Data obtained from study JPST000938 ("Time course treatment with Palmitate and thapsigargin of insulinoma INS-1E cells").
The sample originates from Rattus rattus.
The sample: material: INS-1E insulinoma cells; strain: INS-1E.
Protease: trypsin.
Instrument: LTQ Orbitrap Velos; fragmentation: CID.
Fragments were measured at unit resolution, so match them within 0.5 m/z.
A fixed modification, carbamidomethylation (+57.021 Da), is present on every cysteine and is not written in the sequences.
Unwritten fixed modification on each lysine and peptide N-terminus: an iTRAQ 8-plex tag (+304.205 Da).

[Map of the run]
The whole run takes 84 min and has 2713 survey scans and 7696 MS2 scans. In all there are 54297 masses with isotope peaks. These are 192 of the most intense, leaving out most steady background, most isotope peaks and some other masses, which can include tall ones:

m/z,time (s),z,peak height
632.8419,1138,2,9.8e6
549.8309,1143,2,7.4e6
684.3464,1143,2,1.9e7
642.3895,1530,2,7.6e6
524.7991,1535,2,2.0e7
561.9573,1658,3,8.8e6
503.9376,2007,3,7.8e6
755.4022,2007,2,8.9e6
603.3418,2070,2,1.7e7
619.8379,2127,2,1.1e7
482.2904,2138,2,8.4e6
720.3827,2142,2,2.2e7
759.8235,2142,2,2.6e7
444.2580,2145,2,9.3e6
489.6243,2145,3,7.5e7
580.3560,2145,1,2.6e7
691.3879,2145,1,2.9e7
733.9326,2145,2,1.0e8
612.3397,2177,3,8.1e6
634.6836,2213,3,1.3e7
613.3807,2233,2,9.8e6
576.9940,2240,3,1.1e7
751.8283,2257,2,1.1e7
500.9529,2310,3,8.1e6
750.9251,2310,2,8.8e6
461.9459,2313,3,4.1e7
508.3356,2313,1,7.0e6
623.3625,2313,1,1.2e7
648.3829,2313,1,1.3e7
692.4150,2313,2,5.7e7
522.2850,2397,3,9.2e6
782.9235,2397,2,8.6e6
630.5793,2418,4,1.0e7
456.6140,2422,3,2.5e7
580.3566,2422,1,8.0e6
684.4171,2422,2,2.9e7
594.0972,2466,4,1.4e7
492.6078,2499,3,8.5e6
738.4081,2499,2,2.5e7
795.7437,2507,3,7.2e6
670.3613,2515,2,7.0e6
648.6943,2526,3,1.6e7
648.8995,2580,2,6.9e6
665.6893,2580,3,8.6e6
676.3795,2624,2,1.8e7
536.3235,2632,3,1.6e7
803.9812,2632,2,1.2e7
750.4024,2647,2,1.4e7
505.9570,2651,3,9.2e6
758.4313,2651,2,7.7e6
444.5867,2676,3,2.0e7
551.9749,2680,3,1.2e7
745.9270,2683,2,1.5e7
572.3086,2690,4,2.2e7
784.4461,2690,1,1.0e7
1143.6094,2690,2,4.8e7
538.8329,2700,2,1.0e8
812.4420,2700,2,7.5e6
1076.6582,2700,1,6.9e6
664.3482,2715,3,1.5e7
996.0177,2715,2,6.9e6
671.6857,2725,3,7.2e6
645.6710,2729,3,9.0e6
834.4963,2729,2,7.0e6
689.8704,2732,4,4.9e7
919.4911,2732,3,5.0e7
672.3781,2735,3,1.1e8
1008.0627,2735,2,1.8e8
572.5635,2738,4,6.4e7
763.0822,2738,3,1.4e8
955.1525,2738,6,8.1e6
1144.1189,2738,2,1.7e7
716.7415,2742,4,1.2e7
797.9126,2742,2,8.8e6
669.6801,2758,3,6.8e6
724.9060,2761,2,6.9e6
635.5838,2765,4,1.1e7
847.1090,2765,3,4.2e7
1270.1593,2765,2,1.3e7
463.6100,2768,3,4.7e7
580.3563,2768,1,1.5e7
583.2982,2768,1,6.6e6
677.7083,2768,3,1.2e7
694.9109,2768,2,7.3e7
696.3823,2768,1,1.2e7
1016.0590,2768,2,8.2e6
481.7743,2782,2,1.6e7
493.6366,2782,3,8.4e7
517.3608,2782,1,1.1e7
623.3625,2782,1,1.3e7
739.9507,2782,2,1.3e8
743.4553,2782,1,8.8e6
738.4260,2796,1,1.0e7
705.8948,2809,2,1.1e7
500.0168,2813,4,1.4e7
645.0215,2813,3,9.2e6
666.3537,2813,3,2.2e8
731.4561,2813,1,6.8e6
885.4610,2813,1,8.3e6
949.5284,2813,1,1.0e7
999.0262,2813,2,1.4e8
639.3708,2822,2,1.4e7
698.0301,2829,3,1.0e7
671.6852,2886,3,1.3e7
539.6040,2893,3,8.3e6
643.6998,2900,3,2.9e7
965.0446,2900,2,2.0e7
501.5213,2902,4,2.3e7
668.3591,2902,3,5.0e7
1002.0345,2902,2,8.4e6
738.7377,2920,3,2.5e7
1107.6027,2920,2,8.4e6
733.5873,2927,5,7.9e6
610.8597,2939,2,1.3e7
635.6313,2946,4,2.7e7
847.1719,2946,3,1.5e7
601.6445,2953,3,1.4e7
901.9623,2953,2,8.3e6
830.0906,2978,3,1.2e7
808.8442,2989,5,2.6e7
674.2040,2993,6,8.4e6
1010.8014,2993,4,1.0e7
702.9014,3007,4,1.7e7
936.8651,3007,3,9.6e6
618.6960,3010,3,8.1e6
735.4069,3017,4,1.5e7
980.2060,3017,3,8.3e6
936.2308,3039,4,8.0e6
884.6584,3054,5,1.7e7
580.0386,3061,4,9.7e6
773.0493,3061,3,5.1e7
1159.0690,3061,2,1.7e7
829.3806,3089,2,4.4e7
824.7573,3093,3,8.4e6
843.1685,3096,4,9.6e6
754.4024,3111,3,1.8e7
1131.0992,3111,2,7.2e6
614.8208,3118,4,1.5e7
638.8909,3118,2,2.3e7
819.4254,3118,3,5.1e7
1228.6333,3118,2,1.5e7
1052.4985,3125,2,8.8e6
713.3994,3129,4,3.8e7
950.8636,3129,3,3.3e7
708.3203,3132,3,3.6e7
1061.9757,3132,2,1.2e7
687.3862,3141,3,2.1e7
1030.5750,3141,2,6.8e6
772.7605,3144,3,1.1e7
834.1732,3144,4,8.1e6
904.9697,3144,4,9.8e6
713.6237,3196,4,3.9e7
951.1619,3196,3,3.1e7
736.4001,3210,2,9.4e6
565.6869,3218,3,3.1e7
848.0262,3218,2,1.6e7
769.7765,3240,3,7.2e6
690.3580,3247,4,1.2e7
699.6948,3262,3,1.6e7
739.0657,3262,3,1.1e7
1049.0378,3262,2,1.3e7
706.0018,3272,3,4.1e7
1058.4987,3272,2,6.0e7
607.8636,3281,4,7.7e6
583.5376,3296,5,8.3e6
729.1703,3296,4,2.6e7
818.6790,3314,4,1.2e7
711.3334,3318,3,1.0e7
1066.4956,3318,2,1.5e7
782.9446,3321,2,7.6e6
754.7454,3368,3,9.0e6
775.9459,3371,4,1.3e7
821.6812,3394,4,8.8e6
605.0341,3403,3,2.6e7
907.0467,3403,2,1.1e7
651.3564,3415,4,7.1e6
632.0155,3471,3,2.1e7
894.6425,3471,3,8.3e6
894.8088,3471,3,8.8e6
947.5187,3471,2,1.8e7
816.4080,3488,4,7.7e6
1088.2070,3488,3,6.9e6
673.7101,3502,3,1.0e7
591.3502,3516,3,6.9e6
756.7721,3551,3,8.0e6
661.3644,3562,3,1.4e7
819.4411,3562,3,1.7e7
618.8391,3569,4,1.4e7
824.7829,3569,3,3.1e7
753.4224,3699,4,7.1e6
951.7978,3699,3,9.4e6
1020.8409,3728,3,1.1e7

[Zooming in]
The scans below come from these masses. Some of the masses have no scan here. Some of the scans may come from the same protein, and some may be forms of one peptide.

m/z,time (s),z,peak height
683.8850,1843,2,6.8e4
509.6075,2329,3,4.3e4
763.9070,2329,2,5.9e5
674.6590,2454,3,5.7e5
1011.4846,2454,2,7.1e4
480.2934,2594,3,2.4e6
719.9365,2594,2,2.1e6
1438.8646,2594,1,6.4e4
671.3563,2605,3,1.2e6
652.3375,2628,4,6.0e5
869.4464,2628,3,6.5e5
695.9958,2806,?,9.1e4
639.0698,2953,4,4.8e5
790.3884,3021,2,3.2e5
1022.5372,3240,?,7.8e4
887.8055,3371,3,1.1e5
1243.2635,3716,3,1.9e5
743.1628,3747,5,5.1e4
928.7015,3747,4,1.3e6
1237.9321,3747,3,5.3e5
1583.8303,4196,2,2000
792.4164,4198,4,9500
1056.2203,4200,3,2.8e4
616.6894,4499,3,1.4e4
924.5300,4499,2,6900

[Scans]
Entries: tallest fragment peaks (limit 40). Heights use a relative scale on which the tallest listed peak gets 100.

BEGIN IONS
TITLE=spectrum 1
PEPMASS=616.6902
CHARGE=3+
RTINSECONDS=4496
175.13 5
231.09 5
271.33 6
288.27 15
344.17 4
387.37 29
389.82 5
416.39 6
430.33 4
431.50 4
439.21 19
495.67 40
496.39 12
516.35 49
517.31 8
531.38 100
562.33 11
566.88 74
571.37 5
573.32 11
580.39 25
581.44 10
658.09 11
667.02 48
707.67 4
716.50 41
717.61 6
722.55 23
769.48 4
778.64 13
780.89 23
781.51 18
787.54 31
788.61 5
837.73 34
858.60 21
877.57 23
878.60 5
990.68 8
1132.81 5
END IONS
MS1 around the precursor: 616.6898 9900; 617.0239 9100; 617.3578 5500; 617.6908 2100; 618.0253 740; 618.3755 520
Ranking: {"EICAVLAAVTEVIR": "99%"}
Protein: Ribosomal RNA processing 12 (Rrp12, M0R3M8, Rattus norvegicus)
Peak identities: 175.13: y1; 271.33: y2-NH3; 288.27: y2; 387.37: y3; 389.82: b4++; 516.35: y4; 517.31: y4 13C; 531.38: b7++; 566.88: b8++; 571.37: y11++; 658.09: b10-H2O++; 667.02: b10++; 716.50: y6; 717.61: y6 13C; 722.55: b11-H2O++; 769.48: y7-H2O; 778.64: b4; 780.89: b12++; 787.54: y7; 788.61: y7 13C; 837.73: b13++; 858.60: y8; 877.57: b5; 878.60: b5 13C; 990.68: b6; 1132.81: b8

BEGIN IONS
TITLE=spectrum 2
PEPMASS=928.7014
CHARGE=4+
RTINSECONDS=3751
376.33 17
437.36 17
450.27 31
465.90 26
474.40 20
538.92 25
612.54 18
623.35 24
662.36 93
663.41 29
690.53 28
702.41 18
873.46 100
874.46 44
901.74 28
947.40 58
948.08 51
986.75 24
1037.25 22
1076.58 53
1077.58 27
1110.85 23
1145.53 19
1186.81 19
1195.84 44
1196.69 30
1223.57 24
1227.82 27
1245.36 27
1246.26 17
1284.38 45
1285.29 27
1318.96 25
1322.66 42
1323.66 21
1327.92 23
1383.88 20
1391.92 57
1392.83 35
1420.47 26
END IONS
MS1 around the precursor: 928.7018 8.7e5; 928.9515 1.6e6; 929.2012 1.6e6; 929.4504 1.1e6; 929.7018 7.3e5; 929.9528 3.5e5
Ranking: {"ASCPNLEFVGLM(+15.99)TIGSFGHDLSQGPNPDFQR": "99%"}
Protein: Pyridoxal phosphate homeostasis protein (Plpbp, A0ABK0LN13, Rattus norvegicus)
Peak identities: 376.33: b1; 437.36: y7++; 450.27: y3; 465.90: y8++; 474.40: b6++; 538.92: b7++; 612.54: b8++; 623.35: b3; 662.36: y5; 663.41: y5 13C; 690.53: b10++; 702.41: b4-H2O; 873.46: y7; 874.46: y7 13C; 901.74: y16++; 947.40: b6 or b15-H2O++; 986.75: y18++; 1037.25: y19++; 1076.58: b7; 1077.58: b7 13C; 1110.85: y20++; 1145.53: y10; 1186.81: y22-H2O++; 1195.84: y22++; 1223.57: b8; 1227.82: b20++; 1245.36: y23++; 1284.38: b21++; 1318.96: y24++ or b22-H2O++; 1322.66: b9; 1323.66: b9 13C; 1327.92: b22++; 1391.92: b23++; 1420.47: b24++

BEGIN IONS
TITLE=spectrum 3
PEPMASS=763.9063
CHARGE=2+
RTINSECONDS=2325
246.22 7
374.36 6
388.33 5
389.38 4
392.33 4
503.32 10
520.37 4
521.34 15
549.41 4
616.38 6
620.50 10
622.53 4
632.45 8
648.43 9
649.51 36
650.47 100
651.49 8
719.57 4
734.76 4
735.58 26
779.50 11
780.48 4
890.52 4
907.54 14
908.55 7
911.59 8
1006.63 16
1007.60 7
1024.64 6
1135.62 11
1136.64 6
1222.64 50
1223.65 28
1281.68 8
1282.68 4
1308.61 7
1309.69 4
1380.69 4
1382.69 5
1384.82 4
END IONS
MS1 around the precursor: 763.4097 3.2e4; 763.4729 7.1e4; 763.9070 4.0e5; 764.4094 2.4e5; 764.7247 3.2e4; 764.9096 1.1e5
Ranking: {"SEVQYIQEAR": "99%"}
Protein: Tuftelin 1 (Tuft1, A0A0G2K7T4, Rattus norvegicus)
Peak identities: 246.22: y2; 392.33: b1; 503.32: y4 or b2-H2O; 521.34: b2; 616.38: y5; 620.50: b3; 779.50: y6; 780.48: y6 13C; 890.52: y7-NH3; 907.54: y7; 908.55: y7 13C; 911.59: b5; 1006.63: y8; 1024.64: b6; 1135.62: y9; 1136.64: y9 13C; 1281.68: b8; 1282.68: b8 13C

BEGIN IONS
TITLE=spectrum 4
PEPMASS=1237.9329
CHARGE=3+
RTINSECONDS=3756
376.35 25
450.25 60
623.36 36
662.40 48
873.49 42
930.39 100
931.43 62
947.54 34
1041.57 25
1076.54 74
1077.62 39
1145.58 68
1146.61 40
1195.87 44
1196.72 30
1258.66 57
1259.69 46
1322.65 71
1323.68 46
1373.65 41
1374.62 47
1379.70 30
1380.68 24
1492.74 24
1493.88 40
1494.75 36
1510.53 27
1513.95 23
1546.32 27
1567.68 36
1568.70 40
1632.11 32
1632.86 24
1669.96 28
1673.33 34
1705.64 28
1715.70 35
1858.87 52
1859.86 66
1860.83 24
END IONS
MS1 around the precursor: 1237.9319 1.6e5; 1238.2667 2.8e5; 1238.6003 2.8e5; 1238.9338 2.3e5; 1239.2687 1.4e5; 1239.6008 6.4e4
The same neutral mass as scan 2, at another charge and at about the same time. Recurring here: that scan's b3, b7, b9, y3, y5, y7, y10 and y22++.
Ranking: {"ASCPNLEFVGLM(+15.99)TIGSFGHDLSQGPNPDFQR": "99%"}
Protein: Pyridoxal phosphate homeostasis protein (Plpbp, A0ABK0LN13, Rattus norvegicus)
Peak identities: 376.35: b1; 450.25: y3; 623.36: b3; 662.40: y5; 873.49: y7; 930.39: y8; 931.43: y8 13C; 947.54: b6; 1041.57: y9-NH3; 1076.54: b7; 1077.62: b7 13C; 1145.58: y10; 1146.61: y10 13C; 1195.87: y22++; 1258.66: y11; 1259.69: y11 13C; 1322.65: b9; 1323.68: b9 13C; 1373.65: y12; 1379.70: b10; 1380.68: b10 13C; 1492.74: b11 or y13-H2O; 1510.53: y13; 1567.68: y14; 1568.70: y14 13C; 1632.11: b28++; 1705.64: b29++; 1858.87: y17; 1859.86: y17 13C

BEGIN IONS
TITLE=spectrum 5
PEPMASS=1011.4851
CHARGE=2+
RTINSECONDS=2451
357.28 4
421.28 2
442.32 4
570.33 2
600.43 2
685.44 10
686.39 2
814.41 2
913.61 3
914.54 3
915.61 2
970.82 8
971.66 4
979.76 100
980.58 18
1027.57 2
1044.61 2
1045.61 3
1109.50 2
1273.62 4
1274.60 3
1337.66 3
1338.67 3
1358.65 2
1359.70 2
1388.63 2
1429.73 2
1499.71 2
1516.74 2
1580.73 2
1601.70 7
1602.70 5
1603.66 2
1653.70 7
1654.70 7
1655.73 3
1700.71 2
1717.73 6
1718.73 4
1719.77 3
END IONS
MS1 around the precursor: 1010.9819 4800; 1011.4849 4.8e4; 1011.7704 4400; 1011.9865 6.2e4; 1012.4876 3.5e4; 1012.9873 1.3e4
Ranking: {"HQDEVNW(+31.99)IAGDVM(+15.99)R": "40%"}
Protein: Structural maintenance of chromosomes flexible hinge domain containing 1 (Smchd1, A0A8I6GAU4, Rattus norvegicus), if the peptide is right
Peak identities: 421.28: y3; 442.32: b1; 570.33: b2; 685.44: b3; 686.39: b3 13C; 814.41: b4; 913.61: b5; 1027.57: b6; 1109.50: y9; 1337.66: y11; 1338.67: y11 13C; 1358.65: b8; 1359.70: b8 13C; 1429.73: b9; 1580.73: y13; 1601.70: b11; 1602.70: b11 13C

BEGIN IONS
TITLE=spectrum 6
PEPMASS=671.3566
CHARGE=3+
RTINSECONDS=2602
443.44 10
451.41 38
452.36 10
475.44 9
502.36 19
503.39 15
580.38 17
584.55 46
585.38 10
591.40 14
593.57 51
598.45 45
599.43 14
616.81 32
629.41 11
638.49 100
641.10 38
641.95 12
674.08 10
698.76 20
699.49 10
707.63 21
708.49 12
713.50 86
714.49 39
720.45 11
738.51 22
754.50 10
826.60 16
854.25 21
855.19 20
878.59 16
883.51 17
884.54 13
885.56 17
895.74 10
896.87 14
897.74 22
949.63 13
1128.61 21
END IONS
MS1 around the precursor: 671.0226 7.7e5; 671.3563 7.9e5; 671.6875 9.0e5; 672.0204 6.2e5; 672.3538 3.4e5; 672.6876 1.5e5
Ranking: {"GTQYETNSLDFK picked at isotope +1": "99%"}
Protein: Cadherin-4 (Cdh4, A0A0G2K728, Rattus norvegicus)
Peak identities: 451.41: y1; 452.36: y1 13C; 584.55: b8-H2O++; 591.40: b3; 593.57: b8++; 598.45: y2; 599.43: y2 13C; 629.41: y8++; 641.10: b9-H2O++; 707.63: b10++; 713.50: y3; 714.49: y3 13C; 754.50: b4; 826.60: y4; 883.51: b5; 1128.61: y7

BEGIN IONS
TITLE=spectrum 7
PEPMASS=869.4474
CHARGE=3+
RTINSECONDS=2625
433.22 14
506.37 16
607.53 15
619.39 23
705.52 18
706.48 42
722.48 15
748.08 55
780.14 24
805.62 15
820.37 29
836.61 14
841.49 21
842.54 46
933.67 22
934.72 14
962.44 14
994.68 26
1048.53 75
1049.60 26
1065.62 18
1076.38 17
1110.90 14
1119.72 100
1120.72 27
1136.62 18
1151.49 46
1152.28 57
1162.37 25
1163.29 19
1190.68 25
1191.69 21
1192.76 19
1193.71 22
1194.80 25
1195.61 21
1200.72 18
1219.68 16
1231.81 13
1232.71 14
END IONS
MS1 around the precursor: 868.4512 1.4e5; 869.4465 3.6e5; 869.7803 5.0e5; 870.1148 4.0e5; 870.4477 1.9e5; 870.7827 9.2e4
Ranking: {"SNLSNIDFQM(+15.99)AAEEEKR": "99%"}
Protein: Adenylosuccinate lyase (Adsl, A6HSY1, Rattus norvegicus)
Peak identities: 506.37: b2; 607.53: y2; 619.39: b3; 706.48: y9++ or b4; 780.14: y10++; 820.37: b5; 933.67: b6; 934.72: b6 13C; 994.68: y14++ or y5; 1048.53: b7; 1049.60: b7 13C; 1065.62: y6; 1136.62: y7

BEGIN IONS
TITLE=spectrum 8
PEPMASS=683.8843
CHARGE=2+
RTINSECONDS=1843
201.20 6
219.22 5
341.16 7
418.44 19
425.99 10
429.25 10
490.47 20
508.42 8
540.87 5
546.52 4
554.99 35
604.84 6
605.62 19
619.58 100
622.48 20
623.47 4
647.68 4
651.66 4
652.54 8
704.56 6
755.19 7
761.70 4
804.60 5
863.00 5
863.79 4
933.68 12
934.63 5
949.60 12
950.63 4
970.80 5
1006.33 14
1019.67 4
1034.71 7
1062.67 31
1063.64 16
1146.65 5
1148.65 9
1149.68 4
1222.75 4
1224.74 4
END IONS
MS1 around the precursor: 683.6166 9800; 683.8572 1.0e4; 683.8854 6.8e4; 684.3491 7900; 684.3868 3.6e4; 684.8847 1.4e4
Ranking: no reliable match

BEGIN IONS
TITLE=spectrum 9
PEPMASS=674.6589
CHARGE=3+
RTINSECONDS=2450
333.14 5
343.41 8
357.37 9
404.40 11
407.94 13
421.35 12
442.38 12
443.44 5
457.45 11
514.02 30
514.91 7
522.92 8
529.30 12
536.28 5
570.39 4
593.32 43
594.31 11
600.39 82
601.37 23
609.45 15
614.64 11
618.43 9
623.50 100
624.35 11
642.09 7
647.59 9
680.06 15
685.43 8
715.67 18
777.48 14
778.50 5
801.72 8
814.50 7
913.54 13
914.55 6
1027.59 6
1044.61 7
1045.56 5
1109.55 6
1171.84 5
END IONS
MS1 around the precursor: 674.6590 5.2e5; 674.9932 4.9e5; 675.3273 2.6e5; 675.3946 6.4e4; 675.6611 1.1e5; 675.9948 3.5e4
Ranking: {"HQDEVNW(+31.99)IAGDVM(+15.99)R": "90%"}
Protein: Structural maintenance of chromosomes flexible hinge domain containing 1 (Smchd1, A0A8I6GAU4, Rattus norvegicus)
Peak identities: 343.41: b3++; 407.94: b4++; 421.35: y3; 442.38: b1; 457.45: b5++; 536.28: y4; 570.39: b2; 593.32: y5; 594.31: y5 13C; 614.64: b7-H2O++; 623.50: b7++; 680.06: b8++; 685.43: b3; 715.67: b9++; 777.48: y7; 778.50: y7 13C; 801.72: b11++; 814.50: b4; 913.54: b5; 914.55: b5 13C; 1027.59: b6; 1109.55: y9

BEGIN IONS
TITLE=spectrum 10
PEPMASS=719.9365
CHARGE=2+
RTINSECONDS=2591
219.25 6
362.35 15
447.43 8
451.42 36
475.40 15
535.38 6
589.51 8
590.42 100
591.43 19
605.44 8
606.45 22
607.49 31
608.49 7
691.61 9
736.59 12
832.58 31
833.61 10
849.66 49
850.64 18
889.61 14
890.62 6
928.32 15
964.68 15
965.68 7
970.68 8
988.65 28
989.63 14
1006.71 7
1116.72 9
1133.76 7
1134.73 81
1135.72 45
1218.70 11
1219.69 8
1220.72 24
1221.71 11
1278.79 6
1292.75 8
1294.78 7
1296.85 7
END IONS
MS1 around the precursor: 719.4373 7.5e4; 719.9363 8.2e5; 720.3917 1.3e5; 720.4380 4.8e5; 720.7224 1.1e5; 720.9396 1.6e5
Ranking: {"GLDIEGVK": "99%"}
Protein: Probable ATP-dependent RNA helicase DDX27 (Ddx27, B1H269, Rattus norvegicus)
Peak identities: 362.35: b1; 447.43: a2; 451.42: y1; 475.40: b2; 589.51: y3-H2O; 590.42: b3; 591.43: b3 13C; 607.49: y3; 608.49: y3 13C; 736.59: y4; 832.58: b5; 833.61: b5 13C; 849.66: y5; 850.64: y5 13C; 889.61: b6; 890.62: b6 13C; 964.68: y6; 965.68: y6 13C; 970.68: b7-H2O; 988.65: b7; 989.63: b7 13C

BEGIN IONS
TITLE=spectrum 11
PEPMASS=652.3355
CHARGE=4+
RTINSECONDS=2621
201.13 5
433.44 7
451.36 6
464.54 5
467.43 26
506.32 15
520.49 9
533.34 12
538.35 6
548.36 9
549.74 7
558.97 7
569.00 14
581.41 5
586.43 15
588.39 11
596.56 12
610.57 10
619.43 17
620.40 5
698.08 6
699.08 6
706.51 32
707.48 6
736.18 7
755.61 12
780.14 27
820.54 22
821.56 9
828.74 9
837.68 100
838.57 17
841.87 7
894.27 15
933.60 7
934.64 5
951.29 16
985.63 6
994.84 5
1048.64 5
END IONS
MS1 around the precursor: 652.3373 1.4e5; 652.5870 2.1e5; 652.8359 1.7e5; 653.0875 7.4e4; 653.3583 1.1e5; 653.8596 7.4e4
Same neutral mass as scan 7, in a different charge state and at about the same time. The peaks in common include that scan's b2, b3, b5, b6 and y10++.
Ranking: {"SNLSNIDFQM(+15.99)AAEEEKR": "99%"}
Protein: Adenylosuccinate lyase (Adsl, A6HSY1, Rattus norvegicus)
Peak identities: 433.44: y4++; 467.43: b6++; 506.32: b2; 520.49: y10+++; 533.34: y6++; 558.97: y11+++; 569.00: y7++; 596.56: y12+++; 619.43: b3; 620.40: b3 13C; 706.51: b4 or y9++; 736.18: b10++; 780.14: y10++; 820.54: b5; 821.56: b5 13C; 828.74: y11-H2O++; 837.68: y11++; 894.27: y12++; 933.60: b6; 951.29: y13++; 985.63: y14-H2O++

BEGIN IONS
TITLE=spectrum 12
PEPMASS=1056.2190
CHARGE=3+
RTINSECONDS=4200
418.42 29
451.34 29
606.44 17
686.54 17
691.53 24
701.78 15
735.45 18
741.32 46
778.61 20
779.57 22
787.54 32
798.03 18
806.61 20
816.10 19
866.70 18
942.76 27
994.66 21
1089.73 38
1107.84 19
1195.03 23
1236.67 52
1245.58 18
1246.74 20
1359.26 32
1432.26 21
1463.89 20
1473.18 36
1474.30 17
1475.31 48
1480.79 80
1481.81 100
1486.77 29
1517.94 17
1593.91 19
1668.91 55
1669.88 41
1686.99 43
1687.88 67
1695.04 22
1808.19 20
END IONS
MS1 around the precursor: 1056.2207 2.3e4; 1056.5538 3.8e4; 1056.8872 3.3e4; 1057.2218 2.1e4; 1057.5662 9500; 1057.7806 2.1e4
Ranking: {"LSTLSSTLESYSLPFM(+15.99)FYNDVK": "99%"}
Protein: Structural maintenance of chromosomes flexible hinge domain containing 1 (Smchd1, A0A8I6GAU4, Rattus norvegicus)
Peak identities: 418.42: b1; 451.34: y1; 606.44: b3; 691.53: a4; 778.61: a5 or b12-H2O++; 779.57: y4; 787.54: b12++; 806.61: b5; 942.76: y5; 994.66: b7; 1089.73: y6; 1107.84: b8; 1195.03: b18++; 1236.67: y7; 1463.89: y9-NH3; 1480.79: y9; 1486.77: b11; 1593.91: y10; 1686.99: b13

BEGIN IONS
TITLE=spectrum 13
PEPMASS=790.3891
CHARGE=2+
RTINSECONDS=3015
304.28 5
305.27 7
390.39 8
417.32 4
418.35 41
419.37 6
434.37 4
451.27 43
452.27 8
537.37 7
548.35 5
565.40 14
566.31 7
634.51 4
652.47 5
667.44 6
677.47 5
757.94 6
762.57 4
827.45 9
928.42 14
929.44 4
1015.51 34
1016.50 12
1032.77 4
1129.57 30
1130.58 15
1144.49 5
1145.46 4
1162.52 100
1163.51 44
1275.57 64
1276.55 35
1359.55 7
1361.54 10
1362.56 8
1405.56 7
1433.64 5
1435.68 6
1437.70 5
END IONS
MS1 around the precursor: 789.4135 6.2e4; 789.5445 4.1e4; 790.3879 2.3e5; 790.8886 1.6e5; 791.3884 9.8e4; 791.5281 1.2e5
Ranking: {"IFSTCTDFER": "99%"}
Protein: Auxilin (Dnajc6, A0A8I6AMT9, Rattus norvegicus)
Peak identities: 304.28: y2; 390.39: a1; 418.35: b1; 419.37: b1 13C; 434.37: y3-NH3; 451.27: y3; 452.27: y3 13C; 537.37: a2; 565.40: b2; 566.31: y4; 634.51: b3-H2O; 652.47: b3; 667.44: y5; 827.45: y6; 928.42: y7; 929.44: y7 13C; 1015.51: y8; 1016.50: y8 13C; 1129.57: b7; 1130.58: b7 13C; 1144.49: y9-H2O; 1162.52: y9; 1163.51: y9 13C; 1405.56: b9

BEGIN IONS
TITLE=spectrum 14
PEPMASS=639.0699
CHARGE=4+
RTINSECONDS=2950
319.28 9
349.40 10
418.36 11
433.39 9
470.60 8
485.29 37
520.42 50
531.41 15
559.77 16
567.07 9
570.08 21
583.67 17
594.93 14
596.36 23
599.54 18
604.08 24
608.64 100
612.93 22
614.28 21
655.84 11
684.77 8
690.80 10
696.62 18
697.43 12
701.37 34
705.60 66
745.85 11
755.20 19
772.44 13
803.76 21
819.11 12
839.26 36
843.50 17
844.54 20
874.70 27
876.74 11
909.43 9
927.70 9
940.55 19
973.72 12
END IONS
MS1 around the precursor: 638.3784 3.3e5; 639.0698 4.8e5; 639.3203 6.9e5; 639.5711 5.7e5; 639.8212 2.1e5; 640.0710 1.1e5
Ranking: no confident match

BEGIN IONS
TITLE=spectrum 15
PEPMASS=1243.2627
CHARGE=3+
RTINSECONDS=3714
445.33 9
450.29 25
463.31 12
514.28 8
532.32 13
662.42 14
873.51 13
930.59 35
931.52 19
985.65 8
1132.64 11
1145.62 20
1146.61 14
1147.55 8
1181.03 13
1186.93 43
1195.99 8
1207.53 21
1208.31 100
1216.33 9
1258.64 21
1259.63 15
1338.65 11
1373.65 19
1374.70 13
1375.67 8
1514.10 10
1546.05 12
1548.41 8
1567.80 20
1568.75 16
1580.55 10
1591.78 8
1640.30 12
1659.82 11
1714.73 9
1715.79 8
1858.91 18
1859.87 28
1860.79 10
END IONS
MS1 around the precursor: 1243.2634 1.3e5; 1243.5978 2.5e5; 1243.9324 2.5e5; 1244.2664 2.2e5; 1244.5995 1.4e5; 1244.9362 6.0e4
Ranking: {"ASCP(+15.99)NLEFVGLM(+15.99)TIGSFGHDLSQGPNPDFQR": "35%"}
Protein: Pyridoxal phosphate homeostasis protein (Plpbp, A0ABK0LN13, Rattus norvegicus), if the peptide is right
Peak identities: 445.33: b2-H2O; 450.29: y3; 463.31: b2; 662.42: y5; 873.51: y7; 930.59: y8; 931.52: y8 13C; 1145.62: y10; 1146.61: y10 13C; 1186.93: y22-H2O++ or y22-NH3++; 1195.99: y22++; 1258.64: y11; 1259.63: y11 13C; 1338.65: b9; 1373.65: y12; 1374.70: y12 13C; 1567.80: y14; 1568.75: y14 13C; 1714.73: y15; 1715.79: y15 13C; 1858.91: y17

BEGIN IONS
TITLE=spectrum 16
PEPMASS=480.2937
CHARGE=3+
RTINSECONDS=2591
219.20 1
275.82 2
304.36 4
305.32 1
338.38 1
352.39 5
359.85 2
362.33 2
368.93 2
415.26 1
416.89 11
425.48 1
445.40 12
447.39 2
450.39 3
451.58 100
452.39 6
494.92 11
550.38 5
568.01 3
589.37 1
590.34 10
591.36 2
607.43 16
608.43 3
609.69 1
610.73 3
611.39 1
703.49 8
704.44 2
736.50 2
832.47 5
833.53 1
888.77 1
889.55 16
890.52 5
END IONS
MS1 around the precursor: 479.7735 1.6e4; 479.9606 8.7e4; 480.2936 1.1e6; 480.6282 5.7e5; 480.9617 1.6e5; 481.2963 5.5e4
Same neutral mass as scan 10, at another charge and at about the same time. The peaks in common include that scan's b3, b5, b6, y1, y3 and y4.
Ranking: {"GLDIEGVK": "99%"}
Protein: Probable ATP-dependent RNA helicase DDX27 (Ddx27, B1H269, Rattus norvegicus)
Peak identities: 275.82: y2++; 304.36: y3++; 352.39: b4++; 368.93: y4++; 416.89: b5++; 445.40: b6++; 451.58: y1; 452.39: y1 13C; 494.92: b7++; 550.38: y2; 590.34: b3; 591.36: b3 13C; 607.43: y3; 608.43: y3 13C; 703.49: b4; 704.44: b4 13C; 736.50: y4; 832.47: b5; 833.53: b5 13C; 889.55: b6; 890.52: b6 13C

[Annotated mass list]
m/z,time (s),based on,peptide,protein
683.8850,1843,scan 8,no label,-
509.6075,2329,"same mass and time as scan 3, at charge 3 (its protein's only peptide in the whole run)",SEVQYIQEAR,Tuft1 (rests on one peptide)
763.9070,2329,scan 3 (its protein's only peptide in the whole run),SEVQYIQEAR,Tuft1 (rests on one peptide)
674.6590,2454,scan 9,HQDEVNW(+31.99)IAGDVM(+15.99)R,Smchd1
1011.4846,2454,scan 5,HQDEVNW(+31.99)IAGDVM(+15.99)R (only a guess),"Smchd1, if the peptide is right"
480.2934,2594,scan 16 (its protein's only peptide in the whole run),GLDIEGVK,Ddx27 (rests on one peptide)
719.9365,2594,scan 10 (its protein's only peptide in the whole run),GLDIEGVK,Ddx27 (rests on one peptide)
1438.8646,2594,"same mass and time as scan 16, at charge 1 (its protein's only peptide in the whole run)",GLDIEGVK,Ddx27 (rests on one peptide)
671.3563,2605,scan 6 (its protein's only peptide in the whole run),GTQYETNSLDFK picked at isotope +1,Cdh4 (rests on one peptide)
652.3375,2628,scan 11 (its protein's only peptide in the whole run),SNLSNIDFQM(+15.99)AAEEEKR,Adsl (rests on one peptide)
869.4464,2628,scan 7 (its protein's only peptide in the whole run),SNLSNIDFQM(+15.99)AAEEEKR,Adsl (rests on one peptide)
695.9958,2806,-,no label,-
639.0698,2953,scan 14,no label,-
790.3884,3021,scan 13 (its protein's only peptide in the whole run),IFSTCTDFER,Dnajc6 (rests on one peptide)
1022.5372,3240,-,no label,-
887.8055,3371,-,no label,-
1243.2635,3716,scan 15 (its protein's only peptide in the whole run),ASCP(+15.99)NLEFVGLM(+15.99)TIGSFGHDLSQGPNPDFQR (only a guess),"Plpbp, if the peptide is right (rests on one peptide)"
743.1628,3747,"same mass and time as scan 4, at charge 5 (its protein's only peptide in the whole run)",ASCPNLEFVGLM(+15.99)TIGSFGHDLSQGPNPDFQR,Plpbp (rests on one peptide)
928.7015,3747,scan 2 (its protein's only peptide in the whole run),ASCPNLEFVGLM(+15.99)TIGSFGHDLSQGPNPDFQR,Plpbp (rests on one peptide)
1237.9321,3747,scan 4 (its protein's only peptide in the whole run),ASCPNLEFVGLM(+15.99)TIGSFGHDLSQGPNPDFQR,Plpbp (rests on one peptide)
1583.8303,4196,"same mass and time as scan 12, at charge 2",LSTLSSTLESYSLPFM(+15.99)FYNDVK,Smchd1
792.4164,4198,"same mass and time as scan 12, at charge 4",LSTLSSTLESYSLPFM(+15.99)FYNDVK,Smchd1
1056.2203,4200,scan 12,LSTLSSTLESYSLPFM(+15.99)FYNDVK,Smchd1
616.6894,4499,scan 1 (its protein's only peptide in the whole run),EICAVLAAVTEVIR,Rrp12 (rests on one peptide)
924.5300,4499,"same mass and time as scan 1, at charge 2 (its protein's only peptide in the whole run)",EICAVLAAVTEVIR,Rrp12 (rests on one peptide)

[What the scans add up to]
- Scans 9 and 12: 2 peptides of Structural maintenance of chromosomes flexible hinge domain containing 1 (Smchd1, A0A8I6GAU4, Rattus norvegicus). These scans cover residues 1140-1153 and 1683-1704 of its 2092 residues. Scan 5 may belong here too.